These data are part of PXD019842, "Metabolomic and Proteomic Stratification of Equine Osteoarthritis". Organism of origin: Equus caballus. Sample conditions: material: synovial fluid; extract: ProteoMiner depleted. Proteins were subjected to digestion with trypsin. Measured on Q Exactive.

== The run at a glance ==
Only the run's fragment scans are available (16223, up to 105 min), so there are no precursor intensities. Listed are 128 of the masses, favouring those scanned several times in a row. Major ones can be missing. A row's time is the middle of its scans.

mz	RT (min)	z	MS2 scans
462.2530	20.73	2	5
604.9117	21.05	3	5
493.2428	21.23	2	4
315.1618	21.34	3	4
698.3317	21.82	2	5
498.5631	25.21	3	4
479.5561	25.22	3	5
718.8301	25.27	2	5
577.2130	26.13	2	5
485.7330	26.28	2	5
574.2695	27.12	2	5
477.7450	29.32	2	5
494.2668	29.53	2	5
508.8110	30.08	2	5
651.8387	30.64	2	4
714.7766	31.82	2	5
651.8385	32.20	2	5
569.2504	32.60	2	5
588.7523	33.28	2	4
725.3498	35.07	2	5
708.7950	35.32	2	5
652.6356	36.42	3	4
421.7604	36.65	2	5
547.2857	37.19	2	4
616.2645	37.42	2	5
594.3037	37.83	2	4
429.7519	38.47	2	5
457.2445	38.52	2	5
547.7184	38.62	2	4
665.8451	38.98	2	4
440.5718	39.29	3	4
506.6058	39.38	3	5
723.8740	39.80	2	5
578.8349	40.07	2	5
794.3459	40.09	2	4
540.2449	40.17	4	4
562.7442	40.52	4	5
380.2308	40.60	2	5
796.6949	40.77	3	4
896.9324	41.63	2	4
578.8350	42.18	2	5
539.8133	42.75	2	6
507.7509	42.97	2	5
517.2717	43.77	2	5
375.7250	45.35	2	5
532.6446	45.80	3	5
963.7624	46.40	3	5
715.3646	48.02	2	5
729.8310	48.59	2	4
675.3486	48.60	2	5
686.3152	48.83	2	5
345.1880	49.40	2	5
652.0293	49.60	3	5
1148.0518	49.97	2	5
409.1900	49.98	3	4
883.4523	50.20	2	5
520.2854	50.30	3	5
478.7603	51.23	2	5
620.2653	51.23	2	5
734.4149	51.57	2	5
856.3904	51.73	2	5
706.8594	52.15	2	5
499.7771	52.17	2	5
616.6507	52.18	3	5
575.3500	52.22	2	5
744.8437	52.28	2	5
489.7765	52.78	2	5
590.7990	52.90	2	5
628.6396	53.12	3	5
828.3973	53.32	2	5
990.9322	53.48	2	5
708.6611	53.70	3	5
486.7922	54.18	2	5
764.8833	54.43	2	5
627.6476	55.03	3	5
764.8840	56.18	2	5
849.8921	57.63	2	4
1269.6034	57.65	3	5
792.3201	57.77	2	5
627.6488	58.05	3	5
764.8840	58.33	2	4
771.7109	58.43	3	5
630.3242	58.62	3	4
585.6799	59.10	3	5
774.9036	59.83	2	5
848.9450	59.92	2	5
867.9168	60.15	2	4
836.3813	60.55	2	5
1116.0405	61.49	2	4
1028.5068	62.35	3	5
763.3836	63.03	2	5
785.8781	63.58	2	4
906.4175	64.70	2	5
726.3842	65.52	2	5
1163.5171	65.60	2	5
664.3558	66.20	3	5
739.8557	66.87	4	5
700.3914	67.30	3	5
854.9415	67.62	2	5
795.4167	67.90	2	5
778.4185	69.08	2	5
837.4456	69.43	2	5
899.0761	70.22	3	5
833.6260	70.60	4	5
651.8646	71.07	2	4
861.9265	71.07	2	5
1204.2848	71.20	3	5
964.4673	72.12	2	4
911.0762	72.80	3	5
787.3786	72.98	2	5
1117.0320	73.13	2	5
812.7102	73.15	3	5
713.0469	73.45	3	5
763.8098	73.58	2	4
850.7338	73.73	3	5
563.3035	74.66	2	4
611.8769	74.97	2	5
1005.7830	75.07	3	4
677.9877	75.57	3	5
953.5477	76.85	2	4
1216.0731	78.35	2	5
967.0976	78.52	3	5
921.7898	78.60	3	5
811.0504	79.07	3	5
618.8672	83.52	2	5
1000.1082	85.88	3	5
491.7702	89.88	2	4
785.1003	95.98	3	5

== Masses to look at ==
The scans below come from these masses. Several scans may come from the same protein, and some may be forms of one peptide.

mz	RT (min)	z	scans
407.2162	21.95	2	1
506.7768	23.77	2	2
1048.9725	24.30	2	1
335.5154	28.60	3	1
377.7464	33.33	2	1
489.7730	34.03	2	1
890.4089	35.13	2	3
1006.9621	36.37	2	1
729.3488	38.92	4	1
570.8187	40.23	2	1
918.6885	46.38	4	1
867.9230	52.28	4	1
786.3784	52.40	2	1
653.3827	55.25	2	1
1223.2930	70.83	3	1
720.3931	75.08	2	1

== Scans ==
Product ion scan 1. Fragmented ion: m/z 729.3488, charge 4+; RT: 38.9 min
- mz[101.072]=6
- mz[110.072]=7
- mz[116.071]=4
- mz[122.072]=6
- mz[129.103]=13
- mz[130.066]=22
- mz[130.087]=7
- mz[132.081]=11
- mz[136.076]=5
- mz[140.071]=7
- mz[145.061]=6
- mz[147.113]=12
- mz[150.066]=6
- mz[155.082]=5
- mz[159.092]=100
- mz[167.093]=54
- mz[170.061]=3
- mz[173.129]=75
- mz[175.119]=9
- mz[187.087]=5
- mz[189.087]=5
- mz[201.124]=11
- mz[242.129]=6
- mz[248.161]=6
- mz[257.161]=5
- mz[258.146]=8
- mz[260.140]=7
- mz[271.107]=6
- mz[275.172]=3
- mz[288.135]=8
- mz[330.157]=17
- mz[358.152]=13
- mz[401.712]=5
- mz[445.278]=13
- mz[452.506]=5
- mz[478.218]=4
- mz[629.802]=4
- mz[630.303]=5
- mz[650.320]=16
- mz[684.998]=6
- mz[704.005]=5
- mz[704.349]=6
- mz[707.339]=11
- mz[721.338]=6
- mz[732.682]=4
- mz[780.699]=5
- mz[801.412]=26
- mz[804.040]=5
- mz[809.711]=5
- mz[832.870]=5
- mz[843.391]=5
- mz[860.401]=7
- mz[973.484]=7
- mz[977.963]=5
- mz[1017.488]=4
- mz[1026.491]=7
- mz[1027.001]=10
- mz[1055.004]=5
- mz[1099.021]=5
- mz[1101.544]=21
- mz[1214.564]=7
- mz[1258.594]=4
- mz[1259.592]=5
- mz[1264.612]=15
Marked peaks: {"101.072": "imm. Q", "110.072": "imm. H", "129.103": "y1-H2O", "130.087": "y1-NH3", "145.061": "internal SG", "147.113": "y1", "155.082": "internal GP", "159.092": "imm. W", "173.129": "a2", "189.087": "internal TS", "201.124": "b2", "257.161": "y2-H2O", "258.146": "y2-NH3", "260.140": "internal WT-CO", "275.172": "y2", "288.135": "internal WT", "445.278": "y4", "629.802": "y13²⁺", "630.303": "y13²⁺+i", "732.682": "y23³⁺", "780.699": "y25³⁺", "801.412": "y8", "809.711": "y26³⁺", "843.391": "y27³⁺", "977.963": "y20²⁺", "1017.488": "y10", "1026.491": "y21²⁺", "1027.001": "y21²⁺+i", "1055.004": "y22²⁺", "1258.594": "y13", "1259.592": "y13+i"}
Ranking:
#1 SIWTSGSSGPGSASTRHPGSSEPGSDGLQK	99%
From: Fibrinogen alpha chain (FGA, A0A3Q2HTG2)

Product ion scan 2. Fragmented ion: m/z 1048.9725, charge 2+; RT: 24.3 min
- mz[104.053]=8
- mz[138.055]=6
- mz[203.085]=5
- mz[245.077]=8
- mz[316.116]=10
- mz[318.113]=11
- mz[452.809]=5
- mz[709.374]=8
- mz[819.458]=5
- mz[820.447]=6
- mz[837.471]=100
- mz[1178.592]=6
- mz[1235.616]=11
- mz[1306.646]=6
Marked peaks: {"104.053": "imm. M", "203.085": "b2", "245.077": "internal DE", "316.116": "internal ADE", "318.113": "b3", "819.458": "y8-H2O", "820.447": "y8-NH3", "837.471": "y8", "1178.592": "y11", "1235.616": "y12", "1306.646": "y13"}
Ranking:
#1 MADEAGSEAGPEDPRGAHATK	90%
From: Fibrinogen alpha chain (FGA, A0A3Q2HTG2)

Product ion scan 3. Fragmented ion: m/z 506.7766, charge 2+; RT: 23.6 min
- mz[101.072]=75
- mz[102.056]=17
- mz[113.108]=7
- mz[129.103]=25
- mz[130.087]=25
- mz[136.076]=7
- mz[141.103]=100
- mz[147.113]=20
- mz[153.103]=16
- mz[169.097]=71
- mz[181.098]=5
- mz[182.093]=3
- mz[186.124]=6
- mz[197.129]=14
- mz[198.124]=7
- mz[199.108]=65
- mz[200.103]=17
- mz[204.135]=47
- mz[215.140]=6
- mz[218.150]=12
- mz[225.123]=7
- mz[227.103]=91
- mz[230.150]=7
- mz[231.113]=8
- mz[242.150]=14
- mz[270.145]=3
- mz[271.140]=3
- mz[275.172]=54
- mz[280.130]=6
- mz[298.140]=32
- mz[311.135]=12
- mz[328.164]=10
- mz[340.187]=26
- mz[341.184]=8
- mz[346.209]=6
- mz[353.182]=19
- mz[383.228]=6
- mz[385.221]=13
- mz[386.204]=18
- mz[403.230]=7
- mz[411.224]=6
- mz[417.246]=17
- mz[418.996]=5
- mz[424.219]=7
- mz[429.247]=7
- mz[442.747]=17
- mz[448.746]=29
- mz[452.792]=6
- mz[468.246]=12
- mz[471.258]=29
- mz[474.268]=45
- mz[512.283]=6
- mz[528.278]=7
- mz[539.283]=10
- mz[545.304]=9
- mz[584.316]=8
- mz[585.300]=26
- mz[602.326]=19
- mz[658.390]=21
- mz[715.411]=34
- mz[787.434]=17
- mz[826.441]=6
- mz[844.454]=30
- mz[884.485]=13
Marked peaks: nothing assigned
Ranking: no reliable match

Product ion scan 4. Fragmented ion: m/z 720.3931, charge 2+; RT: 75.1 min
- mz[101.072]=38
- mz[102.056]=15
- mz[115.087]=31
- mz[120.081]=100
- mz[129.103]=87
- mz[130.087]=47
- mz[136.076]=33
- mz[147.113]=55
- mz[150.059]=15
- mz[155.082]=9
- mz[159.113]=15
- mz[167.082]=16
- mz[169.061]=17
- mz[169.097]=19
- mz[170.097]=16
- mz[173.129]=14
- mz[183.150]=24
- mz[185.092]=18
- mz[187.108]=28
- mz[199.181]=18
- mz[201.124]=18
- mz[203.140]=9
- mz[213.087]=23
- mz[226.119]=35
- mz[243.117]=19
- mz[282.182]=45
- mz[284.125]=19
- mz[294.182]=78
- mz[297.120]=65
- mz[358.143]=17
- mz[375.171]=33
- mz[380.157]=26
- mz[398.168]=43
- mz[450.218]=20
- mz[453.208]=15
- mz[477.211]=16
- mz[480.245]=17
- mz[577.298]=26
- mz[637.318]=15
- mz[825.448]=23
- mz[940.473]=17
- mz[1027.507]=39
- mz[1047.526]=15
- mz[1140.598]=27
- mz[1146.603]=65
Marked peaks: {"120.081": "imm. F", "129.103": "y1-H2O", "130.087": "y1-NH3", "147.113": "y1", "159.113": "a2", "169.097": "b2-H2O", "173.129": "internal SL-CO", "187.108": "b2", "201.124": "internal SL", "282.182": "b3-H2O", "284.125": "internal PAD", "294.182": "y2", "480.245": "y4", "577.298": "y5", "637.318": "b6", "940.473": "y8", "1027.507": "y9", "1140.598": "y10", "1146.603": "b11"}
Ranking:
#1 VSLLSDLLPADFK + a sodium ion in place of a proton (+21.982 Da) (site open)	90%
From: Fibrinogen alpha chain (FGA, A0A3Q2HTG2)

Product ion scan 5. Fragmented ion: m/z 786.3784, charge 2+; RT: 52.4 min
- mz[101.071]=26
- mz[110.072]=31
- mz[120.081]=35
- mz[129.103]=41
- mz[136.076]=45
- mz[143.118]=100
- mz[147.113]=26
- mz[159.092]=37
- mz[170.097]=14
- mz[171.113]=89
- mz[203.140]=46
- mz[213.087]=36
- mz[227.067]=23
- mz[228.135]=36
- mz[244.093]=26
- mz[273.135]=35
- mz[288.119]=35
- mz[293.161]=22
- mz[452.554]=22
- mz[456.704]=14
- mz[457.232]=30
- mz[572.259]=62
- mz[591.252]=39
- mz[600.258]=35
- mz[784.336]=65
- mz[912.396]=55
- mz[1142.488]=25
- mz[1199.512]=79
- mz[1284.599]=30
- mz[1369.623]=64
Marked peaks: {"101.071": "imm. Q", "143.118": "internal GL-CO", "159.092": "imm. W", "171.113": "internal GL", "203.140": "y2", "213.087": "internal DP", "228.135": "internal GLG", "244.093": "internal DQ", "273.135": "a2", "288.119": "internal TEG", "456.704": "b7²⁺", "457.232": "b3", "572.259": "b4", "591.252": "b10-H2O²⁺", "600.258": "b10²⁺", "784.336": "b6", "912.396": "b7", "1142.488": "b9", "1199.512": "b10", "1369.623": "b12"}
Ranking:
#1 NWRDPDQTEGLGLA	99%
From: Gelsolin (GSN, Q28372)

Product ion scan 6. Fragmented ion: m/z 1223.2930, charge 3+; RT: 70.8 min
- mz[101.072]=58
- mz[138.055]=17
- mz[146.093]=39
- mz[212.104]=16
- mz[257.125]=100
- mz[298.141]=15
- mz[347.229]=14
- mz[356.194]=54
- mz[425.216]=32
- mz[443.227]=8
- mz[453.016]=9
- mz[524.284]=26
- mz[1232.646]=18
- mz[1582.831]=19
Marked peaks: {"101.072": "a1", "257.125": "b2", "298.141": "internal AEP", "347.229": "y3", "356.194": "b3", "425.216": "b4-H2O", "443.227": "b4", "524.284": "b5-H2O", "1232.646": "y23²⁺", "1582.831": "y15"}
Ranking:
#1 [Carbamidomethyl]-AQVSVFEEGAEPEAMLQVLGPKPTLPEATEDTVK	40%
From: Gelsolin (GSN, Q28372), if the peptide is right

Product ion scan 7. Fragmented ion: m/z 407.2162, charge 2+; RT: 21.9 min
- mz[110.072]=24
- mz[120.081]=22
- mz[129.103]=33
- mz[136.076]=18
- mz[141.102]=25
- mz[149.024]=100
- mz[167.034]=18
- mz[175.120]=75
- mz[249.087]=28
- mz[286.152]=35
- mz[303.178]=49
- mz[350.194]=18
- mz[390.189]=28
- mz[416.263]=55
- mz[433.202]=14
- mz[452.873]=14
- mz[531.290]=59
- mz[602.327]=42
Marked peaks: {"175.120": "y1", "286.152": "y2-NH3", "303.178": "y2", "350.194": "y6²⁺", "416.263": "y3", "531.290": "y4", "602.327": "y5"}
Ranking:
#1 NPADLQR	99%
From: EGF-containing fibulin-like extracellular matrix protein 1 (EFEMP1, F6PVG3)

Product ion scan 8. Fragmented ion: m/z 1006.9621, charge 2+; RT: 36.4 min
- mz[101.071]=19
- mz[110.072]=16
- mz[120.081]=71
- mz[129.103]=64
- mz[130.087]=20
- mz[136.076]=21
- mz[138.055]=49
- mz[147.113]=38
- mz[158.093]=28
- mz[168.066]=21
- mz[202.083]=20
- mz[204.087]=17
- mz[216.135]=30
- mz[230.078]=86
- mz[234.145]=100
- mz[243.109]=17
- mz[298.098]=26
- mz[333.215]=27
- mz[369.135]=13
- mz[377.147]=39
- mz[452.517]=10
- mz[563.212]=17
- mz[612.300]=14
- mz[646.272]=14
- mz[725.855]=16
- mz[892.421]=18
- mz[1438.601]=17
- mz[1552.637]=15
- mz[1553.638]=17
Marked peaks: {"101.071": "imm. Q", "120.081": "imm. F", "129.103": "y1-H2O", "130.087": "y1-NH3", "147.113": "y1", "202.083": "a2", "216.135": "y2-H2O", "230.078": "b2", "234.145": "y2", "243.109": "internal NQ", "333.215": "y3", "377.147": "b3", "563.212": "b5", "646.272": "b12²⁺", "725.855": "y13²⁺", "892.421": "y16²⁺", "1438.601": "b13", "1552.637": "b14", "1553.638": "b14+i"}
Ranking:
#1 [Carbamidomethyl]-GDFADAGNRDNTFNQVSK	70%
From: Fibrinogen alpha chain (FGA, A0A3Q2HTG2), if the peptide is right

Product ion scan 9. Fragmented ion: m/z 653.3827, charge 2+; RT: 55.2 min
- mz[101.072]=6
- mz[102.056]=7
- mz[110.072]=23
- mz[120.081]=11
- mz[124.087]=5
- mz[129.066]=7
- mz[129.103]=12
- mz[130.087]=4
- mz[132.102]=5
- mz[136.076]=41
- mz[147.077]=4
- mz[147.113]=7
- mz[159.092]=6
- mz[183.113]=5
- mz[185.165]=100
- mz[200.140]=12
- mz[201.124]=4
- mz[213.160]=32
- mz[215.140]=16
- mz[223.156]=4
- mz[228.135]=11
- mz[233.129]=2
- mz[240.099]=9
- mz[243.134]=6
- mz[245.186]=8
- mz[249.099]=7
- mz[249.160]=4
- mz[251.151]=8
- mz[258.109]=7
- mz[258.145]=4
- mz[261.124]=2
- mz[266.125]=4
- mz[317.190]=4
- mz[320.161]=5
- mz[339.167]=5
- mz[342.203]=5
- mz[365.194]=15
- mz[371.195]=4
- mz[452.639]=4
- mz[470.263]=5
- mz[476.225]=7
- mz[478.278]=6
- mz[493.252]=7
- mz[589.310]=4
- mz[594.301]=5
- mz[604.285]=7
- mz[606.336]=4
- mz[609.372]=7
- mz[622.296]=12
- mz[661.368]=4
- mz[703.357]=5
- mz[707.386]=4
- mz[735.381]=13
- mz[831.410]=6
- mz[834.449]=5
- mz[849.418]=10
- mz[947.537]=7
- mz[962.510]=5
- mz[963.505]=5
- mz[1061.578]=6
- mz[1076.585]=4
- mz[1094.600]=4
Marked peaks: {"101.072": "imm. Q", "102.056": "imm. E", "110.072": "imm. H", "132.102": "y1", "185.165": "a2", "213.160": "b2", "245.186": "y2", "342.203": "b3", "365.194": "internal VQH", "371.195": "internal IEQ", "470.263": "b4", "478.278": "internal VQHI", "493.252": "internal QVQH", "609.372": "y5", "834.449": "b7", "947.537": "b8", "1061.578": "b9", "1076.585": "y9-NH3"}
Ranking:
#1 VIEQVQHINLL	99%
From: Fibrinogen alpha chain (FGA, A0A3Q2HTG2)

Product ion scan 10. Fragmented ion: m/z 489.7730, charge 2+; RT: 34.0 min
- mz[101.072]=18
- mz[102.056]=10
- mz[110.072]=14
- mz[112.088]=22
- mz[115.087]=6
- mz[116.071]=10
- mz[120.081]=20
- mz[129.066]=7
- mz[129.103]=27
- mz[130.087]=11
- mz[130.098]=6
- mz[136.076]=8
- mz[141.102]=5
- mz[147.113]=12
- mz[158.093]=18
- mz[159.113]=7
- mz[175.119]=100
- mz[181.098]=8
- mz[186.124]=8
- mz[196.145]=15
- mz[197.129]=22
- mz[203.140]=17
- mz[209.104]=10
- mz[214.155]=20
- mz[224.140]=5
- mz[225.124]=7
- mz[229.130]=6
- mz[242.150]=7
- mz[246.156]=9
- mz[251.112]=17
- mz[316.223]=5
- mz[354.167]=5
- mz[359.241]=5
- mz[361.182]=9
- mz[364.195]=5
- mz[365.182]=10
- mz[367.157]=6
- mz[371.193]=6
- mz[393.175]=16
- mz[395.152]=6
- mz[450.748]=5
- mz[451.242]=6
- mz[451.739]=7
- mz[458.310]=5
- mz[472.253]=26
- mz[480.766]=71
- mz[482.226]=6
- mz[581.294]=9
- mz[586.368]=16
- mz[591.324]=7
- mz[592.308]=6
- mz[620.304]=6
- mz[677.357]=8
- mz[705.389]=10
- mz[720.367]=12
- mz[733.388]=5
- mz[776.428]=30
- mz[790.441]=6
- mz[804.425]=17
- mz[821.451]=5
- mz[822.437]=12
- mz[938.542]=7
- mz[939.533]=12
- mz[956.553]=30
Marked peaks: {"101.072": "a1", "112.088": "imm. R-NH3", "158.093": "y1-NH3", "175.119": "y1", "214.155": "a2", "224.140": "b2-H2O", "225.124": "b2-NH3", "229.130": "y2-NH3", "242.150": "b2", "246.156": "y2", "359.241": "y3", "365.182": "a3", "393.175": "b3", "458.310": "y4", "480.766": "p-H2O²⁺", "586.368": "y5", "592.308": "a5", "620.304": "b5", "705.389": "a6", "720.367": "y6-NH3", "733.388": "b6", "776.428": "a7", "804.425": "b7"}
Ranking:
#1 QLEQVIAR, carrying a sodium ion in place of a proton (+21.982 Da) at an undetermined site	90%
From: Fibrinogen alpha chain (FGA, A0A3Q2HTG2)

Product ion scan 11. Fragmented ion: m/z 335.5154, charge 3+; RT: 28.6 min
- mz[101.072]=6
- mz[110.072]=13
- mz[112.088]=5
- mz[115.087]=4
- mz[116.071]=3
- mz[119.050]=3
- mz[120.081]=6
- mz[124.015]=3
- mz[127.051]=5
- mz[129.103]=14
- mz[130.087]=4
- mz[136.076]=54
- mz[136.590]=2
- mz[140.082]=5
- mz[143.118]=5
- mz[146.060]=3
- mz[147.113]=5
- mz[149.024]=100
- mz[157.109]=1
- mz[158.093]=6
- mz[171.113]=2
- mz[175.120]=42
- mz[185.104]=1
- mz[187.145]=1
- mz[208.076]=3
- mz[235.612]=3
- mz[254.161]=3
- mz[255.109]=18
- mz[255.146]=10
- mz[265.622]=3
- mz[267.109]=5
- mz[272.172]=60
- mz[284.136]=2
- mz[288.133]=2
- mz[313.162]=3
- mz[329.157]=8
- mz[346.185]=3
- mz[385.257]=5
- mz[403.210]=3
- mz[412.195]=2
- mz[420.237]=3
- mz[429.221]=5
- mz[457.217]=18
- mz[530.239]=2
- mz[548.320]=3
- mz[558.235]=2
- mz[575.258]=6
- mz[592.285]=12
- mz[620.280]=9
Marked peaks: {"101.072": "imm. Q", "112.088": "imm. R-NH3", "136.076": "imm. Y", "136.590": "y2²⁺", "157.109": "y1-H2O", "158.093": "y1-NH3", "175.120": "y1", "254.161": "y2-H2O", "255.146": "y2-NH3", "272.172": "y2", "329.157": "b2", "385.257": "y3", "429.221": "a3", "457.217": "b3", "548.320": "y4", "592.285": "a4", "620.280": "b4"}
Ranking:
#1 [Carbamidomethyl]-DRQYLPR	60%
#2 D[Carbamidomethyl]RQYLPR	10%
Too few site-determining ions to place the modification firmly.
From: Fibrinogen alpha chain (FGA, A0A3Q2HTG2), if the peptide is right

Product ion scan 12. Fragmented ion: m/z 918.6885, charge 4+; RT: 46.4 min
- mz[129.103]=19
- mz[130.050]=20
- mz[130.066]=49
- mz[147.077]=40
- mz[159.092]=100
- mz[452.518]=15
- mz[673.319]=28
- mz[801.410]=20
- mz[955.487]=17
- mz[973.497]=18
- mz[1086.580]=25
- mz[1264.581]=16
Marked peaks: {"130.050": "y1-NH3", "147.077": "y1", "159.092": "imm. W", "673.319": "y7", "955.487": "b11-H2O", "973.497": "b11", "1086.580": "b12"}
Ranking:
#1 KPGSSGTLSASIWTSGSSGPGSASTRHPGSSEPGSDGLQ	60%
From: Fibrinogen alpha chain (FGA, A0A3Q2HTG2), if the peptide is right

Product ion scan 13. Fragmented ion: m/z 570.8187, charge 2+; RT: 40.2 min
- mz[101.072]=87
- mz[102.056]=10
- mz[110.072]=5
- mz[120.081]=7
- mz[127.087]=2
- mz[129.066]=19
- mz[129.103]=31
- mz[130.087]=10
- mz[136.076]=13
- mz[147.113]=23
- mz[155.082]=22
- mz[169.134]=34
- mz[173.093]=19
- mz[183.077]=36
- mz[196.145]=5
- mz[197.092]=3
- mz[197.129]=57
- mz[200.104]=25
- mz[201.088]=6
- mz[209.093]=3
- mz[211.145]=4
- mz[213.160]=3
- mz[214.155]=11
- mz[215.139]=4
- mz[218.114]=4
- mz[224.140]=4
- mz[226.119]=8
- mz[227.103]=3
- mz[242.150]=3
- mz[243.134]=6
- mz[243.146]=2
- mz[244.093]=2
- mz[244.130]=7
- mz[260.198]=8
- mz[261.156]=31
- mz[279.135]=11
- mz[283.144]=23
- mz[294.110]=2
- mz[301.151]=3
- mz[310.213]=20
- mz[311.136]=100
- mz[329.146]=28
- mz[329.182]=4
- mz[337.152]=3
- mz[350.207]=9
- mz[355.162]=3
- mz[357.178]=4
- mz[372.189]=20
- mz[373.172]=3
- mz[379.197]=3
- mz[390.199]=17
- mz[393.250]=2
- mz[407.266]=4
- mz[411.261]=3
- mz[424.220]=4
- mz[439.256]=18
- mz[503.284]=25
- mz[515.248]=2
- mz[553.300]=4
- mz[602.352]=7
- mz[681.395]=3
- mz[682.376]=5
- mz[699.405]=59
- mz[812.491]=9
Marked peaks: {"101.072": "imm. Q", "102.056": "a1", "129.103": "y1-H2O", "130.087": "y1-NH3", "147.113": "y1", "169.134": "internal PV-CO", "173.093": "a2", "183.077": "b2-H2O", "197.129": "internal PV", "200.104": "internal AQ", "201.088": "b2", "211.145": "internal LP", "213.160": "internal VI", "214.155": "internal QL-CO", "215.139": "internal IE-CO", "242.150": "internal QL", "243.134": "internal IE", "243.146": "y2-H2O", "244.093": "internal EN", "244.130": "y2-NH3", "261.156": "y2", "301.151": "a3", "310.213": "internal LPV", "311.136": "b3-H2O", "329.146": "b3", "350.207": "y6²⁺", "357.178": "internal IEN", "372.189": "y3-H2O", "373.172": "y3-NH3", "390.199": "y3", "424.220": "b4-H2O", "439.256": "internal PVIE", "503.284": "y4", "553.300": "internal PVIEN", "602.352": "y5", "681.395": "y6-H2O", "682.376": "y6-NH3", "699.405": "y6", "812.491": "y7"}
Ranking:
#1 EAQLPVIENK	99%
From: Plasminogen (PLG, A0A9L0SQ87)

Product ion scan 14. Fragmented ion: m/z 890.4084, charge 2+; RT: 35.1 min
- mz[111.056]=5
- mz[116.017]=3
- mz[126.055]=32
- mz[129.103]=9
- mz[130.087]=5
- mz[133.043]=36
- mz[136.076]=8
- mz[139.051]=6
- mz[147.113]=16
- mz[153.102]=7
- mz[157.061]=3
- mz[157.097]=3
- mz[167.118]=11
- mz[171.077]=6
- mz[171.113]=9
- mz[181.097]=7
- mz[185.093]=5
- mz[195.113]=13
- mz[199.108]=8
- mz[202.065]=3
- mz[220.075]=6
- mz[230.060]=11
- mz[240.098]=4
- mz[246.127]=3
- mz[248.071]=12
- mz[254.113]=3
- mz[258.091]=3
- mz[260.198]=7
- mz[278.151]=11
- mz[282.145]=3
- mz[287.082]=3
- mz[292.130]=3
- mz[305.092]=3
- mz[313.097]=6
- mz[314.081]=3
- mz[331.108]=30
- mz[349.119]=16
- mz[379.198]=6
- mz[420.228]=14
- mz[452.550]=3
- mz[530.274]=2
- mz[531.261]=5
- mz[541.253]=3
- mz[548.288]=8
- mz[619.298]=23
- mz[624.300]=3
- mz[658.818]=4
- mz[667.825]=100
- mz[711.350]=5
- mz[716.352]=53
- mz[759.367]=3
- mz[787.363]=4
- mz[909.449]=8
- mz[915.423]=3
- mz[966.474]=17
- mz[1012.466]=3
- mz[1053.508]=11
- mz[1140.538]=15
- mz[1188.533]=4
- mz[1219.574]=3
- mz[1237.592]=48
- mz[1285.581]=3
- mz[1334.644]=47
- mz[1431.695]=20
Marked peaks: {"129.103": "y1-H2O", "130.087": "y1-NH3", "133.043": "a1", "136.076": "imm. Y", "147.113": "y1", "157.097": "internal PS-CO", "167.118": "internal PP-CO", "171.113": "internal TP-CO", "181.097": "internal TP-H2O", "185.093": "internal PS", "195.113": "internal PP", "199.108": "internal TP", "220.075": "a2", "230.060": "b2-H2O", "248.071": "b2", "260.198": "y2", "282.145": "internal PPS", "292.130": "internal YQ", "331.108": "b3-H2O", "349.119": "b3", "379.198": "internal PPPS", "420.228": "y3", "530.274": "y4-H2O", "531.261": "y4-NH3", "548.288": "y4", "619.298": "y11²⁺", "658.818": "y12-H2O²⁺", "667.825": "y12²⁺", "711.350": "y5", "716.352": "y13²⁺", "909.449": "y7", "966.474": "y8", "1053.508": "y9", "1140.538": "y10", "1219.574": "y11-H2O", "1237.592": "y11", "1334.644": "y12", "1431.695": "y13"}
Ranking:
#1 C[Carbamidomethyl]STPPPSSGPTYQC[Carbamidomethyl]LK	99%
From: Plasminogen (PLG, A0A9L0SQ87)

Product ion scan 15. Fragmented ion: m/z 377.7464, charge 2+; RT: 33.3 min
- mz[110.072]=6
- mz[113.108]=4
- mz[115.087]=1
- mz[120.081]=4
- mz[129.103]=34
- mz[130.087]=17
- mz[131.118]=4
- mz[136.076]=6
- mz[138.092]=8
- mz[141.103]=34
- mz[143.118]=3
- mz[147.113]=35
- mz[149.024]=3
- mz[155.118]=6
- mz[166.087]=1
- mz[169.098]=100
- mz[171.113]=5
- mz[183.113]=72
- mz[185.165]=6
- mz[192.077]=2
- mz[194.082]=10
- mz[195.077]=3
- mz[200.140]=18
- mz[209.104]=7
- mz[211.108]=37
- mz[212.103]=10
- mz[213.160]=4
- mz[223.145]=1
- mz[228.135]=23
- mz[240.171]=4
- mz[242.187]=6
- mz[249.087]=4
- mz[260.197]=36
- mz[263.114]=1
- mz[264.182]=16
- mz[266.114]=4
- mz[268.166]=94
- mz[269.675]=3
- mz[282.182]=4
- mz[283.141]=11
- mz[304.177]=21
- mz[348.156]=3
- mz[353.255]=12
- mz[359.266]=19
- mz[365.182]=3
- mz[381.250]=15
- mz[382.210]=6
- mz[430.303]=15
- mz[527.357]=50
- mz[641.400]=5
Marked peaks: {"129.103": "y1-H2O", "130.087": "y1-NH3", "147.113": "y1", "200.140": "a2", "211.108": "b2-NH3", "228.135": "b2", "242.187": "y2-H2O", "260.197": "y2", "264.182": "y5²⁺", "268.166": "internal PAV", "283.141": "internal NPA", "359.266": "y3", "381.250": "internal PAVL", "382.210": "internal NPAV", "430.303": "y4", "527.357": "y5", "641.400": "y6"}
Ranking:
#1 LNPAVLK	99%
From: Thrombospondin-4 (THBS4, F7E0P3)

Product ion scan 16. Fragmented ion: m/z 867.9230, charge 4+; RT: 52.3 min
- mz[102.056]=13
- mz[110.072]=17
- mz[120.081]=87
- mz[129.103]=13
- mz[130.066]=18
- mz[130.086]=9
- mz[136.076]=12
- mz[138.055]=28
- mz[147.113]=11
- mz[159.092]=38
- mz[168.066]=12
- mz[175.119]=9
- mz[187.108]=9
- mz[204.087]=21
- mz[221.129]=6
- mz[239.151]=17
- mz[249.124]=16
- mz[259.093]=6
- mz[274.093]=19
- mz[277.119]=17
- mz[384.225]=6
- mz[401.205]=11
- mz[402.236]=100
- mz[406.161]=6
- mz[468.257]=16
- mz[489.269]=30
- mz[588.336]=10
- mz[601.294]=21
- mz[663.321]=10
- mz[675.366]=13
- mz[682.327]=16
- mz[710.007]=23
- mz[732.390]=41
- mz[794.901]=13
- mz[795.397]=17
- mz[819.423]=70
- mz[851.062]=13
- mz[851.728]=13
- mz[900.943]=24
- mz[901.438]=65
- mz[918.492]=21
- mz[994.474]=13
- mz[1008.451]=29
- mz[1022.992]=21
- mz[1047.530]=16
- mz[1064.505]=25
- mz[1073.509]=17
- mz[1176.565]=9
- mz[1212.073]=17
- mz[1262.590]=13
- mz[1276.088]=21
Marked peaks: {"102.056": "imm. E", "110.072": "imm. H", "120.081": "imm. F", "129.103": "y1-H2O", "130.086": "y1-NH3", "147.113": "y1", "159.092": "imm. W", "187.108": "internal VS", "221.129": "internal TF-CO", "239.151": "b2-NH3", "249.124": "internal TF", "259.093": "internal EE", "277.119": "internal FE", "384.225": "y4-H2O", "401.205": "y9-H2O²⁺", "402.236": "y4", "406.161": "internal FEE", "468.257": "b4", "489.269": "y5", "588.336": "y6", "601.294": "b17³⁺", "663.321": "b18³⁺", "675.366": "y7", "682.327": "b19³⁺", "732.390": "y8", "795.397": "b15²⁺", "819.423": "y9", "851.062": "b23³⁺", "901.438": "b17²⁺", "918.492": "y10", "994.474": "b18²⁺", "1008.451": "b10", "1022.992": "b19²⁺", "1047.530": "y11", "1064.505": "b20-H2O²⁺", "1073.509": "b20²⁺", "1276.088": "b23²⁺"}
Ranking:
#1 VRPDSSGHGN[Deamidated]TRPINPDWGTFEEVSGSVSPGTK	75%
#2 VRPDSSGHGNTRPIN[Deamidated]PDWGTFEEVSGSVSPGTK	20%
Too few site-determining ions to place the modification firmly.
From: Fibrinogen alpha chain (FGA, A0A3Q2HTG2)

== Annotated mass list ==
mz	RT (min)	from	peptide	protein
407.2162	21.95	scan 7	NPADLQR	EFEMP1
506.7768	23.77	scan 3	unknown	-
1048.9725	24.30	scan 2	MADEAGSEAGPEDPRGAHATK	FGA
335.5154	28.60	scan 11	[Carbamidomethyl]-DRQYLPR (uncertain)	FGA, if the peptide is right
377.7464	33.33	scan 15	LNPAVLK	THBS4
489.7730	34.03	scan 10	QLEQVIAR + a sodium ion in place of a proton (+21.982 Da) (site open)	FGA
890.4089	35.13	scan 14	C[Carbamidomethyl]STPPPSSGPTYQC[Carbamidomethyl]LK	PLG
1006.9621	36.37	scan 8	[Carbamidomethyl]-GDFADAGNRDNTFNQVSK (uncertain)	FGA, if the peptide is right
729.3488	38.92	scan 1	SIWTSGSSGPGSASTRHPGSSEPGSDGLQK	FGA
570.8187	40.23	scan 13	EAQLPVIENK	PLG
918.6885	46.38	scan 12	KPGSSGTLSASIWTSGSSGPGSASTRHPGSSEPGSDGLQ (uncertain)	FGA, if the peptide is right
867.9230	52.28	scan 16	VRPDSSGHGN[Deamidated]TRPINPDWGTFEEVSGSVSPGTK (site uncertain)	FGA
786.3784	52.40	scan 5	NWRDPDQTEGLGLA	GSN
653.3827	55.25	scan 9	VIEQVQHINLL	FGA
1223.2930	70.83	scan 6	[Carbamidomethyl]-AQVSVFEEGAEPEAMLQVLGPKPTLPEATEDTVK (only a guess)	GSN, if the peptide is right
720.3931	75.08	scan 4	VSLLSDLLPADFK + a sodium ion in place of a proton (+21.982 Da) (site open)	FGA

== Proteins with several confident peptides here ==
- Scans 1, 2, 4, 9, 10 and 16: 6 peptides of Fibrinogen alpha chain (FGA, A0A3Q2HTG2). These scans cover residues 142-152, 200-207, 223-235, 435-464, 499-531 and 689-709 of its 733 residues. Scans 8, 11 and 12 may belong here too.
- Scans 13 and 14: 2 peptides of Plasminogen (PLG, A0A9L0SQ87). These scans cover residues 329-344 and 786-795 of its 878 residues.